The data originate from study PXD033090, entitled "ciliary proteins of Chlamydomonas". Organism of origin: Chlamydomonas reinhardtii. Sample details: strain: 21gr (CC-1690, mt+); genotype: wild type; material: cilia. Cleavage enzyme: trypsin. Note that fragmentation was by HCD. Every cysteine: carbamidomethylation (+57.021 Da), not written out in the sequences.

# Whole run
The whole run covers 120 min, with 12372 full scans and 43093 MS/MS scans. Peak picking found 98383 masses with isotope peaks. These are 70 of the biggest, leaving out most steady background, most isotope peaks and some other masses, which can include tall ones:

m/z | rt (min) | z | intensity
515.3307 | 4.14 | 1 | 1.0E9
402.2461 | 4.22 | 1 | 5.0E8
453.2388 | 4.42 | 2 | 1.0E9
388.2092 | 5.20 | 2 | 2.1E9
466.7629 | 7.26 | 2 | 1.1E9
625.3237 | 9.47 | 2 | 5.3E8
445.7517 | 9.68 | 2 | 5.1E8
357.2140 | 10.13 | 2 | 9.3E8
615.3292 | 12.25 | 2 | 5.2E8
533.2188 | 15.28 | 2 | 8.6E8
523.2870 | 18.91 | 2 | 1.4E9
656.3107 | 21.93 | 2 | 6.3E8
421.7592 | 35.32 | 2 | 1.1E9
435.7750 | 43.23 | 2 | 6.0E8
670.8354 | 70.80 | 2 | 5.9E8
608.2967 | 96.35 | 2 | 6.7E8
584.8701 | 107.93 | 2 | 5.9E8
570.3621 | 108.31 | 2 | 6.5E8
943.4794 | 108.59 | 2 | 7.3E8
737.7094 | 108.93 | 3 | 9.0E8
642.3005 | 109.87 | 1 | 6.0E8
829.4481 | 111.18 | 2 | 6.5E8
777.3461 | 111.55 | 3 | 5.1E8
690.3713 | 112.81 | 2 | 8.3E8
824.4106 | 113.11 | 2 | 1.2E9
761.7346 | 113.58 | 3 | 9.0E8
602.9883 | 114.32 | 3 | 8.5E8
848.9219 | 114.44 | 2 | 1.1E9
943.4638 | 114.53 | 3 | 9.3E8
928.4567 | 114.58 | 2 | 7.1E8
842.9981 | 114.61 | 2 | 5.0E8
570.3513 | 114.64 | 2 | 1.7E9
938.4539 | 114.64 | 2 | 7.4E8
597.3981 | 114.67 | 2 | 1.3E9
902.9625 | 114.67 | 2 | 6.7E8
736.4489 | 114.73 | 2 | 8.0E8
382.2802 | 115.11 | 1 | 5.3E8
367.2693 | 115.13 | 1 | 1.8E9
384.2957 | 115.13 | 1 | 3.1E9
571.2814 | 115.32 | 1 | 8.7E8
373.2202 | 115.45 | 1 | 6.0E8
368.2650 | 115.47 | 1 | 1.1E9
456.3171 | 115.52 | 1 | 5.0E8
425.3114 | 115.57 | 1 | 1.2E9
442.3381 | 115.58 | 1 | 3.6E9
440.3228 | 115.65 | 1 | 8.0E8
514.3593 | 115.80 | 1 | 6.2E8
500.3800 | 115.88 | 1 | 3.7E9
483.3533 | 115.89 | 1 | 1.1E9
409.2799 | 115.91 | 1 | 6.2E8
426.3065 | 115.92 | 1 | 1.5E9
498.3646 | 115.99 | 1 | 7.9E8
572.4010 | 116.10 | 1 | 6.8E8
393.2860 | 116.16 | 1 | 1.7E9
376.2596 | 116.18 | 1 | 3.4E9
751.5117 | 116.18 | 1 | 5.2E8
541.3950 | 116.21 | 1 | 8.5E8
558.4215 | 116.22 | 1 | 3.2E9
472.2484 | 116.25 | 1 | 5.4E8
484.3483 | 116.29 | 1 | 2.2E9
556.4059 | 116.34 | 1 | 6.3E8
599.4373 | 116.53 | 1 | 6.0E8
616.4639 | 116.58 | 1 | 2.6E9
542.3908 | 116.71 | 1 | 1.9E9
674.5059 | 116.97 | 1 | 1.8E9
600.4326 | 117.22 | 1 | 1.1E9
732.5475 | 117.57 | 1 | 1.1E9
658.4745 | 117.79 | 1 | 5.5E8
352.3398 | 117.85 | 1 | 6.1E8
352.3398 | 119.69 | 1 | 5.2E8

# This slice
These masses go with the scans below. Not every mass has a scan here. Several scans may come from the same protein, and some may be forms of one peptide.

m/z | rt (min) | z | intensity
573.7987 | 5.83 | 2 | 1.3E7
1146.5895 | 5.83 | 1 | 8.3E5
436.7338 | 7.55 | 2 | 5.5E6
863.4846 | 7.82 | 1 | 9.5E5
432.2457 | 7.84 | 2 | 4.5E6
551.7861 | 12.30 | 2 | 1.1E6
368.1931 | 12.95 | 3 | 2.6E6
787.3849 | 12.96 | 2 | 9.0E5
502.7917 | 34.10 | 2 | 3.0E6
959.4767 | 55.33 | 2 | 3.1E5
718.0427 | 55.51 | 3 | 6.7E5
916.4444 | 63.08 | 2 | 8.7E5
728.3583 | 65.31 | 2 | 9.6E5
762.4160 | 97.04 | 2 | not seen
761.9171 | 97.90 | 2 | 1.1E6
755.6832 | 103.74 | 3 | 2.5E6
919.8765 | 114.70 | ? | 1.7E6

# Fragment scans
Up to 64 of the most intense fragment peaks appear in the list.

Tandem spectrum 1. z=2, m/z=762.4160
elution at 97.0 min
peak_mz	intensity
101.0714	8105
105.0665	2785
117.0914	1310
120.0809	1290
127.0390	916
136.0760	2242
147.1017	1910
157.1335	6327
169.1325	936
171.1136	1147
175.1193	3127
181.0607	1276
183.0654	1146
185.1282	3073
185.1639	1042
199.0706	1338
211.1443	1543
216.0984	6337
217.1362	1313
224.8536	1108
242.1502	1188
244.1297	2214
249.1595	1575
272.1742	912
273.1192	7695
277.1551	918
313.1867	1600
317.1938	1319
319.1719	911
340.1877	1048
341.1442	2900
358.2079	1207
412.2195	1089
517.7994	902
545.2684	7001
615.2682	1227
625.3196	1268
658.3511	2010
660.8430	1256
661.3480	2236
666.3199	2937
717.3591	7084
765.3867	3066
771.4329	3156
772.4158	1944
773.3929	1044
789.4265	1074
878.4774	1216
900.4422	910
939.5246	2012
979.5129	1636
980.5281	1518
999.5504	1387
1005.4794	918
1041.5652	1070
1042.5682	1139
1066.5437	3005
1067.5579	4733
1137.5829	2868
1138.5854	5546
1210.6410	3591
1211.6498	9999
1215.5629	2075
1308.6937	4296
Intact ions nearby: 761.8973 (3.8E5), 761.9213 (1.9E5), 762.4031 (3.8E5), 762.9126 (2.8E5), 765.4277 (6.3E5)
Annotation: 175.1193 -> y1 +R | 319.1719 -> y3 +SG | 545.2684 -> y5 +PE | 658.3511 -> y6 +L | 771.4329 -> y7 +L | 1210.6410 -> y11 | 185.1282 -> b2 +AI | 313.1867 -> b3 +Q | 660.8430 -> y12-H2O++ | 157.1335 -> a2 | 340.1877 -> int. LPE | 341.1442 -> int. QPD | 101.0714 -> imm(Q) | 661.3480 -> y12-H2O++ isotope | 1211.6498 -> y11 isotope
ID: AIQPDQVLLPESGR with an M+1 precursor, probability 99%
Source protein: Uncharacterized protein (CHLRE_01g019900v5, A0A2K3E5Z8)

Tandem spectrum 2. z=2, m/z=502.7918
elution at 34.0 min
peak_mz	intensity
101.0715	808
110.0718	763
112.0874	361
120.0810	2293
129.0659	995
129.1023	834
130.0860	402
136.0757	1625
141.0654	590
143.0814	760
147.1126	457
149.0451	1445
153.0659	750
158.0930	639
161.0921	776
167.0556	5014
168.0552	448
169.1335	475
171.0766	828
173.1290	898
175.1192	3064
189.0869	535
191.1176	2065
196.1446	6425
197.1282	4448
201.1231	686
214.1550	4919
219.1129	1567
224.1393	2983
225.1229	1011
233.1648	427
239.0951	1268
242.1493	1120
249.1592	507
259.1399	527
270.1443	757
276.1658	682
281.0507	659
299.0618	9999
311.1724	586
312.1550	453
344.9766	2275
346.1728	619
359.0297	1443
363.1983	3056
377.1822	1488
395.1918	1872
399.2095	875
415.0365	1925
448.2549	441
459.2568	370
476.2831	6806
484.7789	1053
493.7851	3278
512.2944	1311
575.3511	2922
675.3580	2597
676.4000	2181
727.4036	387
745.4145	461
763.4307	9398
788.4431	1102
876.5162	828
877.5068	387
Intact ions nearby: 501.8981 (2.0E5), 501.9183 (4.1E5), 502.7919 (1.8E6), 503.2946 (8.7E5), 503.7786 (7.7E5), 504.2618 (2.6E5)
Annotation: 175.1192 -> y1 +R | 276.1658 -> y2 +T | 363.1983 -> y3 +S | 476.2831 -> y4 +L | 575.3511 -> y5 +V | 676.4000 -> y6 +T | 763.4307 -> y7 +S | 876.5162 -> y8 +L | 242.1493 -> b2 +QL | 158.0930 -> y1-NH3 | 259.1399 -> y2-NH3 | 346.1728 -> y3-NH3 | 459.2568 -> y4-NH3 | 745.4145 -> y7-H2O | 224.1393 -> b2-H2O | 225.1229 -> b2-NH3 | 311.1724 -> b3-H2O | 312.1550 -> b3-NH3 | 101.0715 -> a1 | 214.1550 -> a2 | 493.7851 -> prec-H2O++ | 161.0921 -> int. ST-CO | 171.0766 -> int. ST-H2O | 173.1290 -> int. LS-CO | 189.0869 -> int. ST | 201.1231 -> int. LS | 112.0874 -> imm(R-NH3)
ID: QLSTVLSTR, probability 99%
Source protein: Uncharacterized protein (CHLRE_01g019900v5, A0A2K3E5Z8)

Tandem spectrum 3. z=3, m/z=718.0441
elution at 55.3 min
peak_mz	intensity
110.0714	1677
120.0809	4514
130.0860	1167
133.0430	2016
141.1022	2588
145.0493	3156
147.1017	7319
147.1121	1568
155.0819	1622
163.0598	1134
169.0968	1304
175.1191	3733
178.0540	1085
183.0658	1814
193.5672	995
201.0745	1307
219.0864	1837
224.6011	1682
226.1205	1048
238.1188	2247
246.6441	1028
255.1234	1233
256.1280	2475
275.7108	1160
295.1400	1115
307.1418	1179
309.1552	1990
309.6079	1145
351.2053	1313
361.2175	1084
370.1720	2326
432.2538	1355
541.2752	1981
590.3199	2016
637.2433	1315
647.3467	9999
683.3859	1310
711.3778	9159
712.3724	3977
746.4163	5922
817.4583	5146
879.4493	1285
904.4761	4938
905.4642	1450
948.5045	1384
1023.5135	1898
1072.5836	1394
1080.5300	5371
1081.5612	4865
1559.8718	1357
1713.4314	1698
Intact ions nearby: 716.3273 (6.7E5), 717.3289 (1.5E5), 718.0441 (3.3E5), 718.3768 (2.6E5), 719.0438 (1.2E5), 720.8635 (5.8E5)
Annotation: 175.1191 -> y1 +R | 361.2175 -> y3 +VS | 432.2538 -> y4 +A | 590.3199 -> y6 +SA | 647.3467 -> y7 +G | 746.4163 -> y8 +V | 817.4583 -> y9 +A | 904.4761 -> y10 +S | 1072.5836 -> y12 +PA | 541.2752 -> b5 | 711.3778 -> b7 +VA | 1023.5135 -> b11 | 1080.5300 -> b12 +G | 905.4642 -> y21-H2O++ | 948.5045 -> b10-H2O | 683.3859 -> a7 | 712.3724 -> prec-NH3+++ | 141.1022 -> int. AP-CO | 155.0819 -> int. GP | 169.0968 -> int. AP | 226.1205 -> int. GPA | 238.1188 -> int. APS-H2O | 256.1280 -> int. APS | 370.1720 -> int. PASGG
ID: RAPSEVAPASGGPASAVGSAAVSR, probability 99%
Source protein: Uncharacterized protein (CHLRE_01g019900v5, A0A2K3E5Z8)

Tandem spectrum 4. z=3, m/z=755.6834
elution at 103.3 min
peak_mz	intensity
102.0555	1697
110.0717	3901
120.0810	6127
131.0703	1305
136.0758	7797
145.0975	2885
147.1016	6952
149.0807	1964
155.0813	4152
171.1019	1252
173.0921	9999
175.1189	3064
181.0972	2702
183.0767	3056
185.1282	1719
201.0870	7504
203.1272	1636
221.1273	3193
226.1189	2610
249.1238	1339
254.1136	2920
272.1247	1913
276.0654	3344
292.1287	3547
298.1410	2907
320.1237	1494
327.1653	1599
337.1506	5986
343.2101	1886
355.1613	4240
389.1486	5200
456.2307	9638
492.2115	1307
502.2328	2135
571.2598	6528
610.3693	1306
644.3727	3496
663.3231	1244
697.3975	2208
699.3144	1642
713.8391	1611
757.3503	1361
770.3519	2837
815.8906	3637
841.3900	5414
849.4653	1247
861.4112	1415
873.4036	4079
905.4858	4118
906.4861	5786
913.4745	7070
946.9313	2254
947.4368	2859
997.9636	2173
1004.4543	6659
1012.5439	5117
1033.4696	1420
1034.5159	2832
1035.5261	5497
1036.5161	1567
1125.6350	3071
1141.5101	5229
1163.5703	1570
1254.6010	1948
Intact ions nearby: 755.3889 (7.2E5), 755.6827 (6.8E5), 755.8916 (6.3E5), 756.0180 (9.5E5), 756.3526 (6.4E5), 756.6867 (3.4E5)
Annotation: -
ID: not identified

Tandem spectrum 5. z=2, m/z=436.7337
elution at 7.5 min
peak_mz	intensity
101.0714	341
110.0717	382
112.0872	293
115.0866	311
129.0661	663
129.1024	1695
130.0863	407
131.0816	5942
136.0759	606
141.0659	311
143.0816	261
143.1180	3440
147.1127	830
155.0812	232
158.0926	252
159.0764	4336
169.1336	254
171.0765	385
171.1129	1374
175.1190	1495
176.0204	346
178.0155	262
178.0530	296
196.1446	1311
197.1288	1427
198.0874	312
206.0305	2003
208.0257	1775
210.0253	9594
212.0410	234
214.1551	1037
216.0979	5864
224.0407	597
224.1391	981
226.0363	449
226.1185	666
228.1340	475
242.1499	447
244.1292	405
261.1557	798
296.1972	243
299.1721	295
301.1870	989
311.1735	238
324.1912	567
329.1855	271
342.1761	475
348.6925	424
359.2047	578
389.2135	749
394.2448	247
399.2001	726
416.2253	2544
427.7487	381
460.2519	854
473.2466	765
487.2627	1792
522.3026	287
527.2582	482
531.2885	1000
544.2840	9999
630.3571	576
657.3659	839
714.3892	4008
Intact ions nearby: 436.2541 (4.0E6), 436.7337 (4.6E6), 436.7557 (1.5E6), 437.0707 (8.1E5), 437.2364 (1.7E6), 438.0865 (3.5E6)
Annotation: 175.1190 -> y1 +R | 359.2047 -> y3 +PS | 416.2253 -> y4 +G | 487.2627 -> y5 +A | 544.2840 -> y6 +G | 657.3659 -> y7 +L | 714.3892 -> y8 +G | 159.0764 -> b2 +SA | 216.0979 -> b3 +G | 329.1855 -> b4 +L | 158.0926 -> y1-NH3 | 342.1761 -> y3-NH3 | 399.2001 -> y4-NH3 | 527.2582 -> y6-NH3 | 348.6925 -> y8-H2O++ | 141.0659 -> b2-H2O | 198.0874 -> b3-H2O | 311.1735 -> b4-H2O | 131.0816 -> a2 | 301.1870 -> a4 | 101.0714 -> int. AG-CO | 129.0661 -> int. AG | 143.1180 -> int. GL-CO | 155.0812 -> int. GP | 171.1129 -> int. GL | 226.1185 -> int. AGP | 228.1340 -> int. GLG | 299.1721 -> int. AGLG | 112.0872 -> imm(R-NH3)
ID: SAGLGAGPSR, probability 99%
Source protein: Uncharacterized protein (CHLRE_01g019900v5, A0A2K3E5Z8)
Likely co-fragmented peptide: QLVAAGANK (2+, m/z 436.25): 147.1127 -> y1 | 242.1499 -> b2 | 261.1557 -> y2 | 389.2135 -> y4 | 460.2519 -> y5 | 531.2885 -> y6 | 630.3571 -> y7

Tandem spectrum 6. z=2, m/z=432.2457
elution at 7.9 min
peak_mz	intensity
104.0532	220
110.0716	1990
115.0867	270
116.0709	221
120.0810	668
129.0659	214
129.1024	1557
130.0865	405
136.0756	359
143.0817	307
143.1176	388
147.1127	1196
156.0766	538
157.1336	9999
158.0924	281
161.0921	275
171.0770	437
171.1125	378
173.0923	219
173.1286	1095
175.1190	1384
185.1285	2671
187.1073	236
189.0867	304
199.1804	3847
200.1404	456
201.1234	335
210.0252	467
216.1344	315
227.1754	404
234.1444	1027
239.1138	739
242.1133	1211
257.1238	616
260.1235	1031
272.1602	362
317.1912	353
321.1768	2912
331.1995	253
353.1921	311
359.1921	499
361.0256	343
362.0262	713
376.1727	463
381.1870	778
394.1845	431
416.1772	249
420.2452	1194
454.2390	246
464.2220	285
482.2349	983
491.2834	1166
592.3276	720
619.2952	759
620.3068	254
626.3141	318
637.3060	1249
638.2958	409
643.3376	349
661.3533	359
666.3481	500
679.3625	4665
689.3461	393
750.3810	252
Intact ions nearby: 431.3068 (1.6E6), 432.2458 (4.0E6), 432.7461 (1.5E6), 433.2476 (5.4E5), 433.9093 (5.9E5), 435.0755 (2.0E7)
Annotation: 147.1127 -> y1 +K | 234.1444 -> y2 +S | 321.1768 -> y3 +S | 420.2452 -> y4 +V | 491.2834 -> y5 +A | 592.3276 -> y6 +T | 679.3625 -> y7 +S | 185.1285 -> b2 +AL | 272.1602 -> b3 +S | 129.1024 -> y1-H2O | 130.0865 -> y1-NH3 | 216.1344 -> y2-H2O | 661.3533 -> y7-H2O | 157.1336 -> a2 | 143.1176 -> int. AV-CO | 161.0921 -> int. ST-CO | 171.0770 -> int. ST-H2O | 171.1125 -> int. AV | 173.0923 -> int. TA | 173.1286 -> int. LS-CO | 187.1073 -> int. VS | 189.0867 -> int. ST | 201.1234 -> int. LS | 242.1133 -> int. STA-H2O | 260.1235 -> int. STA | 359.1921 -> int. STAV
ID: ALSTAVSSK, probability 99%
Source protein: Uncharacterized protein (CHLRE_01g019900v5, A0A2K3E5Z8)

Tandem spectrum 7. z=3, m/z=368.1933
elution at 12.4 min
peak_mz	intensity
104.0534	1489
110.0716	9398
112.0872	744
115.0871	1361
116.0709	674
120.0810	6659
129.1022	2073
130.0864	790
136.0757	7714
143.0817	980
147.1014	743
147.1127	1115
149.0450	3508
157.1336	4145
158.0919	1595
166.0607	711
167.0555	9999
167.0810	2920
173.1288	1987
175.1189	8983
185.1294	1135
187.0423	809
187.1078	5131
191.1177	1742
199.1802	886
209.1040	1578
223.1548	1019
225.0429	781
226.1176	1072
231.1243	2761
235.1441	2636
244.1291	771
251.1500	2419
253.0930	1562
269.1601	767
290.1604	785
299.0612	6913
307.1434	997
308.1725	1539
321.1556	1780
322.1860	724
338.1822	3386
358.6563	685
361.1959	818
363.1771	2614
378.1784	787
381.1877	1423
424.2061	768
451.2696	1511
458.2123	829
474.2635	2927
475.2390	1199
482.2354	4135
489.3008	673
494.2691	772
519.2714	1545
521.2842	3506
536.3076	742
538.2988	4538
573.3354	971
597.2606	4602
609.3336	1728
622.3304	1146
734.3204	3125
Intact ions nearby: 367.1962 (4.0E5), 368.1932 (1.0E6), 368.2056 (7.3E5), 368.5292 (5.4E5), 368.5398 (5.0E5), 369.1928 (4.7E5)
Annotation: 175.1189 -> y1 +R | 338.1822 -> y2 +Y | 482.2354 -> y4 +SG | 597.2606 -> y5 +D | 734.3204 -> y6 +H | 424.2061 -> y7++ +I | 185.1294 -> b2 +LA | 158.0919 -> y1-NH3 | 321.1556 -> y2-NH3 | 378.1784 -> y3-NH3 | 358.6563 -> y6-H2O++ | 157.1336 -> a2 | 322.1860 -> int. AIH | 110.0716 -> imm(H) | 112.0872 -> imm(R-NH3) | 136.0757 -> imm(Y)
ID: LAAIHDSGYR, probability 99%
Source protein: Phosphodiesterase (CHLRE_02g143350v5, A0A2K3E413)
Likely co-fragmented peptide: DKHLASLYR (3+, m/z 368.21): 244.1291 -> b2 | 381.1877 -> b3 | 451.2696 -> y3 | 494.2691 -> b4 | 538.2988 -> y4 | 609.3336 -> y5

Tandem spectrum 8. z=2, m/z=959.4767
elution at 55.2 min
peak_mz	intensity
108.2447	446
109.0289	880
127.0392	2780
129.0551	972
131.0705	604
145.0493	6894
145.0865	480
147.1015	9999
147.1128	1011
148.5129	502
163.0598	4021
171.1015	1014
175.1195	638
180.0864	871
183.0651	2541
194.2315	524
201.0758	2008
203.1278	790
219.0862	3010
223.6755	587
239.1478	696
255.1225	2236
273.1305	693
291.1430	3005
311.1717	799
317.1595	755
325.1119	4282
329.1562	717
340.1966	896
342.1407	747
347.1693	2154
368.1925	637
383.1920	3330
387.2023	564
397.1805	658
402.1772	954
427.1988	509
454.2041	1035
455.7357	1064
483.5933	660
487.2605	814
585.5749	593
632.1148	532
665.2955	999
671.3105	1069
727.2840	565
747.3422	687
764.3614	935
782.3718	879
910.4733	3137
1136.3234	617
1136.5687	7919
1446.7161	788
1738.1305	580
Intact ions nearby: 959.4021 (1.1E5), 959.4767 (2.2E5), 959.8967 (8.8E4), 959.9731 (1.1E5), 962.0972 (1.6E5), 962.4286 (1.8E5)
Annotation: 175.1195 -> y1 +R | 487.2605 -> y5 | 910.4733 -> y10 | 1136.5687 -> y12 +PE | 1446.7161 -> y16 | 782.3718 -> b11 | 397.1805 -> b6-H2O | 454.2041 -> b7-H2O | 665.2955 -> b10-H2O | 764.3614 -> b11-H2O | 311.1717 -> int. PGGV | 383.1920 -> int. GVPE
ID: SAGAGAGPGGVPEPPASAGPASR, probability 60% or something else, probability 40%
Source protein: Uncharacterized protein (CHLRE_01g019900v5, A0A2K3E5Z8), if the peptide is right

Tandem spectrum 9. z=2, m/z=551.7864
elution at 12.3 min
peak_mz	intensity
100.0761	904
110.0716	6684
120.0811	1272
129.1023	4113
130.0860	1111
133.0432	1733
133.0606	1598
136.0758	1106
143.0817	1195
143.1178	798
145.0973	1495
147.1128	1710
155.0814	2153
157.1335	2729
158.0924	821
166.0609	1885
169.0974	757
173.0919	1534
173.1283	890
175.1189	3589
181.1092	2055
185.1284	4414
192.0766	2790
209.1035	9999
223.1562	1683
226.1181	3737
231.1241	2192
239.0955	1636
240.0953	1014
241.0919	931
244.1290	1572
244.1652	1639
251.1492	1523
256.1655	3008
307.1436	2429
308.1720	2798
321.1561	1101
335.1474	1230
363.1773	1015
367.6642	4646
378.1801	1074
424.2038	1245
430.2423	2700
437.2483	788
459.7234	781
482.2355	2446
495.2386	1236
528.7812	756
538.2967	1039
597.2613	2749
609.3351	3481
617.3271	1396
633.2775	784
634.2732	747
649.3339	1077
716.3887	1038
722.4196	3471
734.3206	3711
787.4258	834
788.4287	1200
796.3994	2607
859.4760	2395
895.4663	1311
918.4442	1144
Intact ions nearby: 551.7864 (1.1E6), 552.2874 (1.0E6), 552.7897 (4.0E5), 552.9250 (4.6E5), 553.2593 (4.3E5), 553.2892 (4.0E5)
The same neutral mass as scan 7, in a different charge state and at about the same time. Recurring here: that scan's b2, y1, y4, y5, y6 and y7++.
Annotation: 175.1189 -> y1 +R | 482.2355 -> y4 +SGY | 597.2613 -> y5 +D | 734.3206 -> y6 +H | 367.6642 -> y6++ | 424.2038 -> y7++ +I | 918.4442 -> y8 +A | 459.7234 -> y8++ | 495.2386 -> y9++ +A | 185.1284 -> b2 +LA | 256.1655 -> b3 +A | 158.0924 -> y1-NH3 | 321.1561 -> y2-NH3 | 378.1801 -> y3-NH3 | 157.1335 -> a2 | 110.0716 -> imm(H) | 136.0758 -> imm(Y)
ID: LAAIHDSGYR, probability 99%
Source protein: Phosphodiesterase (CHLRE_02g143350v5, A0A2K3E413)
Likely co-fragmented peptide: DKHLASLYR (2+, m/z 551.81): 244.1290 -> b2 | 538.2967 -> y4 | 609.3351 -> y5 | 722.4196 -> y6 | 859.4760 -> y7

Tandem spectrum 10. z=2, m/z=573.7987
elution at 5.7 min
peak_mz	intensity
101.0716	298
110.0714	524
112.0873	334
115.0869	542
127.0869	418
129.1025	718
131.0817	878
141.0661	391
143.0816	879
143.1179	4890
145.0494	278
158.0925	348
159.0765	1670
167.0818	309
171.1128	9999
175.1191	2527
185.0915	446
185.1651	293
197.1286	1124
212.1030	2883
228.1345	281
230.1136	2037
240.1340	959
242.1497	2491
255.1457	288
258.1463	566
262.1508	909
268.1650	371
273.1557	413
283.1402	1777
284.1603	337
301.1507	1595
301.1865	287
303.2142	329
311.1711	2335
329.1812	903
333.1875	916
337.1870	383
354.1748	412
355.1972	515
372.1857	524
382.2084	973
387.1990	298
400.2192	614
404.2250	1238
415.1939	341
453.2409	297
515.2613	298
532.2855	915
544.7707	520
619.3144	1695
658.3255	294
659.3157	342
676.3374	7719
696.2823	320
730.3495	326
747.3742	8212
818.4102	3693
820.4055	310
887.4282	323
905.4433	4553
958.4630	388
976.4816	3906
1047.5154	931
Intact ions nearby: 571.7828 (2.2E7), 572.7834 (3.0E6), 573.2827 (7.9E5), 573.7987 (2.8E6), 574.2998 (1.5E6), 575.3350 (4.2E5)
Annotation: 175.1191 -> y1 +R | 262.1508 -> y2 +S | 333.1875 -> y3 +A | 404.2250 -> y4 +A | 532.2855 -> y5 +Q | 619.3144 -> y6 +S | 676.3374 -> y7 +G | 747.3742 -> y8 +A | 818.4102 -> y9 +A | 905.4433 -> y10 +S | 976.4816 -> y11 +A | 1047.5154 -> y12 +A | 171.1128 -> b2 +VA | 242.1497 -> b3 +A | 329.1812 -> b4 +S | 400.2192 -> b5 +A | 158.0925 -> y1-NH3 | 387.1990 -> y4-NH3 | 515.2613 -> y5-NH3 | 658.3255 -> y7-H2O | 659.3157 -> y7-NH3 | 730.3495 -> y8-NH3 | 887.4282 -> y10-H2O | 958.4630 -> y11-H2O | 311.1711 -> b4-H2O | 382.2084 -> b5-H2O | 453.2409 -> b6-H2O | 143.1179 -> a2 | 301.1865 -> a4 | 115.0869 -> int. AA-CO | 131.0817 -> int. AS-CO | 141.0661 -> int. AS-H2O | 143.0816 -> int. AA | 159.0765 -> int. AS | 212.1030 -> int. AAS-H2O | 230.1136 -> int. AAS | 301.1507 -> int. AASA | 101.0716 -> imm(Q) | 112.0873 -> imm(R-NH3)
ID: VAASAAGSQAASR, probability 99%
Source protein: Uncharacterized protein (CHLRE_01g019900v5, A0A2K3E5Z8)

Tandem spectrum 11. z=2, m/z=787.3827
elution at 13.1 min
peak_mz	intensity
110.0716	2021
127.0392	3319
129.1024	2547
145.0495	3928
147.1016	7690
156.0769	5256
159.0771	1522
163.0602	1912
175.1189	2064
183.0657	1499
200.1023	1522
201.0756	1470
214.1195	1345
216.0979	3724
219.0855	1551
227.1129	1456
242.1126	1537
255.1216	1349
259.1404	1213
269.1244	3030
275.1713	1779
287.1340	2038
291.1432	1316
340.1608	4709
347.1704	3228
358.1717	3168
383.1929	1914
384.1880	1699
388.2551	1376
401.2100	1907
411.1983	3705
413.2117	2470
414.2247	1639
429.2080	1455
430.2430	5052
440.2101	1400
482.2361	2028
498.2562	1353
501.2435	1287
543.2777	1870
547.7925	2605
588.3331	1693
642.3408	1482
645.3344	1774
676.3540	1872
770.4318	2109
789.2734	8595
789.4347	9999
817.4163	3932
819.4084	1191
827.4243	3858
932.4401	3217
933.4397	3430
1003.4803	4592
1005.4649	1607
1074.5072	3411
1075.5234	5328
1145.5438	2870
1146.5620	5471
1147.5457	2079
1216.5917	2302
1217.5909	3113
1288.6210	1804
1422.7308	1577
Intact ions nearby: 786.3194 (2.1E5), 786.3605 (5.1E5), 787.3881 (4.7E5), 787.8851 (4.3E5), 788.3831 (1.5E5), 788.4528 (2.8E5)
Annotation: 175.1189 -> y1 +R | 430.2430 -> y4 +PAS | 645.3344 -> y6 +SQ | 817.4163 -> y8 +TA | 932.4401 -> y9 +D | 1003.4803 -> y10 +A | 1074.5072 -> y11 +A | 1145.5438 -> y12 +A | 1216.5917 -> y13 +A | 159.0771 -> b2 +SA | 216.0979 -> b3 +G | 287.1340 -> b4 +A | 358.1717 -> b5 +A | 429.2080 -> b6 +A | 413.2117 -> y4-NH3 | 269.1244 -> b4-H2O | 340.1608 -> b5-H2O | 411.1983 -> b6-H2O | 482.2361 -> b7-H2O | 259.1404 -> a4 | 200.1023 -> int. AGA | 214.1195 -> int. AAA | 384.1880 -> int. ASQP | 933.4397 -> y9 isotope | 1217.5909 -> y13 isotope
ID: SAGAAAAAADTASQPASR, probability 99%
Source protein: Uncharacterized protein (CHLRE_01g019900v5, A0A2K3E5Z8)

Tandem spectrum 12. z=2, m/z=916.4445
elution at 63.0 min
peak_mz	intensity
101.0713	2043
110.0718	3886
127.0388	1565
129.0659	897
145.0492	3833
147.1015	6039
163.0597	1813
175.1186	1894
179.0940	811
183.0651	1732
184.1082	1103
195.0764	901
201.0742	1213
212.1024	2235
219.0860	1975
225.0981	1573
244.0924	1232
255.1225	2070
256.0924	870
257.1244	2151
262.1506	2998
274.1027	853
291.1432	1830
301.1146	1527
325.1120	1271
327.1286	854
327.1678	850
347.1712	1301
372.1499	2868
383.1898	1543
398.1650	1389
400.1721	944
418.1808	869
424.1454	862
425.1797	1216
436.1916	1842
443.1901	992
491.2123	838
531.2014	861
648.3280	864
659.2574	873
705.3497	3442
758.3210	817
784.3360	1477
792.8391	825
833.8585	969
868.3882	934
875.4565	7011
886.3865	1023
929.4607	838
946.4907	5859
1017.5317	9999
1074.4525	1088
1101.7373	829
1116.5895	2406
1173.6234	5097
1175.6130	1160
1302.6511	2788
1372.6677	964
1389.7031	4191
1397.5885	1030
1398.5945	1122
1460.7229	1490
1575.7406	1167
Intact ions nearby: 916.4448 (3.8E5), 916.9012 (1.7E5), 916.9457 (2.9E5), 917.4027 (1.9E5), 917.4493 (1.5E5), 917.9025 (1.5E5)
Annotation: 175.1186 -> y1 +R | 262.1506 -> y2 +S | 648.3280 -> y6 | 705.3497 -> y7 +G | 875.4565 -> y9 +GL | 946.4907 -> y10 +A | 1017.5317 -> y11 +A | 1116.5895 -> y12 +V | 1173.6234 -> y13 +G | 1302.6511 -> y14 +E | 1389.7031 -> y15 +S | 1460.7229 -> y16 +A | 1575.7406 -> y17 +D | 129.0659 -> b2 +AG | 257.1244 -> b3 +Q | 372.1499 -> b4 +D | 443.1901 -> b5 +A | 659.2574 -> b7 +SE | 886.3865 -> b10 +GVA | 929.4607 -> y10-NH3 | 1372.6677 -> y15-NH3 | 425.1797 -> b5-H2O | 868.3882 -> b10-H2O | 101.0713 -> a2 | 244.0924 -> int. QD | 256.0924 -> int. DAS-H2O | 274.1027 -> int. DAS | 301.1146 -> int. GQD
ID: AGQDASEGVAAGLGSEAVSR, probability 99%
Source protein: Uncharacterized protein (CHLRE_01g019900v5, A0A2K3E5Z8)

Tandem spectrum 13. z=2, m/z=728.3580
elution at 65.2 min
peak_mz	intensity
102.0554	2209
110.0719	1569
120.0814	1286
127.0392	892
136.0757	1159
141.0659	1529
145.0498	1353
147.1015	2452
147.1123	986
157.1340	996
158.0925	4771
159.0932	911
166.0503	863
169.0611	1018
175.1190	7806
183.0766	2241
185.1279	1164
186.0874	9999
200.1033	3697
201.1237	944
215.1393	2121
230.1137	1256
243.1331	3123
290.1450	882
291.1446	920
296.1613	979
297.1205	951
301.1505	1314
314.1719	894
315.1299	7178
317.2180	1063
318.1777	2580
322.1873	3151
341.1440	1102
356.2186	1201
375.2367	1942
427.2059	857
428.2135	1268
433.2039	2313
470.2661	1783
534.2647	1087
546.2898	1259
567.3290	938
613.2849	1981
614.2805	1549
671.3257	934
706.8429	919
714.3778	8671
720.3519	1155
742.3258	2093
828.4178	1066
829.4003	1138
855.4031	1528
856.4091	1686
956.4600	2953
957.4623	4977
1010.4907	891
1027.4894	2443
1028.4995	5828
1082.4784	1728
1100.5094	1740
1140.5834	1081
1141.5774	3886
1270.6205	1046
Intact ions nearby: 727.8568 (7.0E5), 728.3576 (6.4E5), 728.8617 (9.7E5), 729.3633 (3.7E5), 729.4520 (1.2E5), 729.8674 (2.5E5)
Annotation: 175.1190 -> y1 +R | 290.1450 -> y2 +D | 427.2059 -> y3 +H | 613.2849 -> y4 +W | 742.3258 -> y5 +E | 855.4031 -> y6 +I | 956.4600 -> y7 +T | 1027.4894 -> y8 +A | 1140.5834 -> y9 +L | 186.0874 -> b2 +NA | 315.1299 -> b3 +E | 428.2135 -> b4 +L | 1028.4995 -> b9 | 169.0611 -> b2-NH3 | 297.1205 -> b3-H2O | 1010.4907 -> b9-H2O | 158.0925 -> a2 | 157.1340 -> int. LA-CO | 185.1279 -> int. LA | 215.1393 -> int. TI | 243.1331 -> int. EL | 296.1613 -> int. AEL-H2O | 314.1719 -> int. AEL | 102.0554 -> imm(E) | 110.0719 -> imm(H) | 159.0932 -> imm(W) | 856.4091 -> y6 isotope | 957.4623 -> y7 isotope | 1141.5774 -> y9 isotope
ID: NAELATIEWHDR with an M+1 precursor, probability 99%
Source protein: Uncharacterized protein (CHLRE_01g019900v5, A0A2K3E5Z8)

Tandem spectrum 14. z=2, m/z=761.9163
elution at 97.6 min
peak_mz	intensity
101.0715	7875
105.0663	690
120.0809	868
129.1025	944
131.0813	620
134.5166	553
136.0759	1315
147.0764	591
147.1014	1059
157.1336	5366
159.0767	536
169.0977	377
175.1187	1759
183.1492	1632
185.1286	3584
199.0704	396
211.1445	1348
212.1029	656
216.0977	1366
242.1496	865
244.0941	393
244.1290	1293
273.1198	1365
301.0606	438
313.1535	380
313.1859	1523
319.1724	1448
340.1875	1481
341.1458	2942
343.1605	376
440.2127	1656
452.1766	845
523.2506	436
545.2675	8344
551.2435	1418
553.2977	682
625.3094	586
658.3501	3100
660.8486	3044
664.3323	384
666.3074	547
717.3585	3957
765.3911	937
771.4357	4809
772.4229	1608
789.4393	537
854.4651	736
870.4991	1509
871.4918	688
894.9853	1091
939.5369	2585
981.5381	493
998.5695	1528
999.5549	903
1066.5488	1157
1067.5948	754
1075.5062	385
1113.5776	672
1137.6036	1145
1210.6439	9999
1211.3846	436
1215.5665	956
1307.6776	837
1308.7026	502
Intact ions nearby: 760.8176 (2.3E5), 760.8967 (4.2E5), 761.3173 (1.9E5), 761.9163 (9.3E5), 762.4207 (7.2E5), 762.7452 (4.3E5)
Annotation: 175.1187 -> y1 +R | 319.1724 -> y3 +SG | 545.2675 -> y5 +PE | 658.3501 -> y6 +L | 771.4357 -> y7 +L | 870.4991 -> y8 +V | 998.5695 -> y9 +Q | 1113.5776 -> y10 +D | 1210.6439 -> y11 +P | 185.1286 -> b2 +AI | 313.1859 -> b3 +Q | 981.5381 -> y9-NH3 | 660.8486 -> y12-H2O++ | 157.1336 -> a2 | 183.1492 -> int. LP-CO | 211.1445 -> int. LP | 216.0977 -> int. DQ-CO | 242.1496 -> int. IQ | 244.0941 -> int. DQ | 340.1875 -> int. LPE | 341.1458 -> int. QPD | 343.1605 -> int. DQV | 440.2127 -> int. PDQV | 553.2977 -> int. PDQVL | 101.0715 -> imm(Q)
ID: AIQPDQVLLPESGR, probability 99%
Source protein: Uncharacterized protein (CHLRE_01g019900v5, A0A2K3E5Z8)

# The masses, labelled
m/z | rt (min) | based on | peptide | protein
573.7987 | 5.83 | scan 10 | VAASAAGSQAASR | Uncharacterized protein (A0A2K3E5Z8)
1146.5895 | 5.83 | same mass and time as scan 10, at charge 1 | VAASAAGSQAASR | Uncharacterized protein (A0A2K3E5Z8)
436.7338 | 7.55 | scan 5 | SAGLGAGPSR | Uncharacterized protein (A0A2K3E5Z8)
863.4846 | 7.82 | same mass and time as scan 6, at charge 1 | ALSTAVSSK | Uncharacterized protein (A0A2K3E5Z8)
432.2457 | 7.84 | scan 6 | ALSTAVSSK | Uncharacterized protein (A0A2K3E5Z8)
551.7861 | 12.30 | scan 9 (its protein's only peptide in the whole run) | LAAIHDSGYR | Phosphodiesterase (A0A2K3E413) (rests on one peptide)
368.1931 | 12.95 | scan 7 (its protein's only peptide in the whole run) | LAAIHDSGYR | Phosphodiesterase (A0A2K3E413) (rests on one peptide)
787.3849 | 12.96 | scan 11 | SAGAAAAAADTASQPASR | Uncharacterized protein (A0A2K3E5Z8)
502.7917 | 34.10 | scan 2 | QLSTVLSTR | Uncharacterized protein (A0A2K3E5Z8)
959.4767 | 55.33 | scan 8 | SAGAGAGPGGVPEPPASAGPASR (uncertain) | Uncharacterized protein (A0A2K3E5Z8), if the peptide is right
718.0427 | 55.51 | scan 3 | RAPSEVAPASGGPASAVGSAAVSR | Uncharacterized protein (A0A2K3E5Z8)
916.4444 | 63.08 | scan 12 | AGQDASEGVAAGLGSEAVSR | Uncharacterized protein (A0A2K3E5Z8)
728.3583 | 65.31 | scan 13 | NAELATIEWHDR with an M+1 precursor | Uncharacterized protein (A0A2K3E5Z8)
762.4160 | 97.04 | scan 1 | AIQPDQVLLPESGR with an M+1 precursor | Uncharacterized protein (A0A2K3E5Z8)
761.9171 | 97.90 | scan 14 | AIQPDQVLLPESGR | Uncharacterized protein (A0A2K3E5Z8)
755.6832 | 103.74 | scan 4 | unknown | -
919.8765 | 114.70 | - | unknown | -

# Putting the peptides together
- Scans 1, 2, 3, 5, 6, 10, 11, 12, 13 and 14: 9 peptides of Uncharacterized protein (CHLRE_01g019900v5, A0A2K3E5Z8). These scans cover residues 219-238, 288-300, 305-328, 352-369, 499-526, 648-661 and 685-696 of its 799 residues. Scan 8 may belong here too.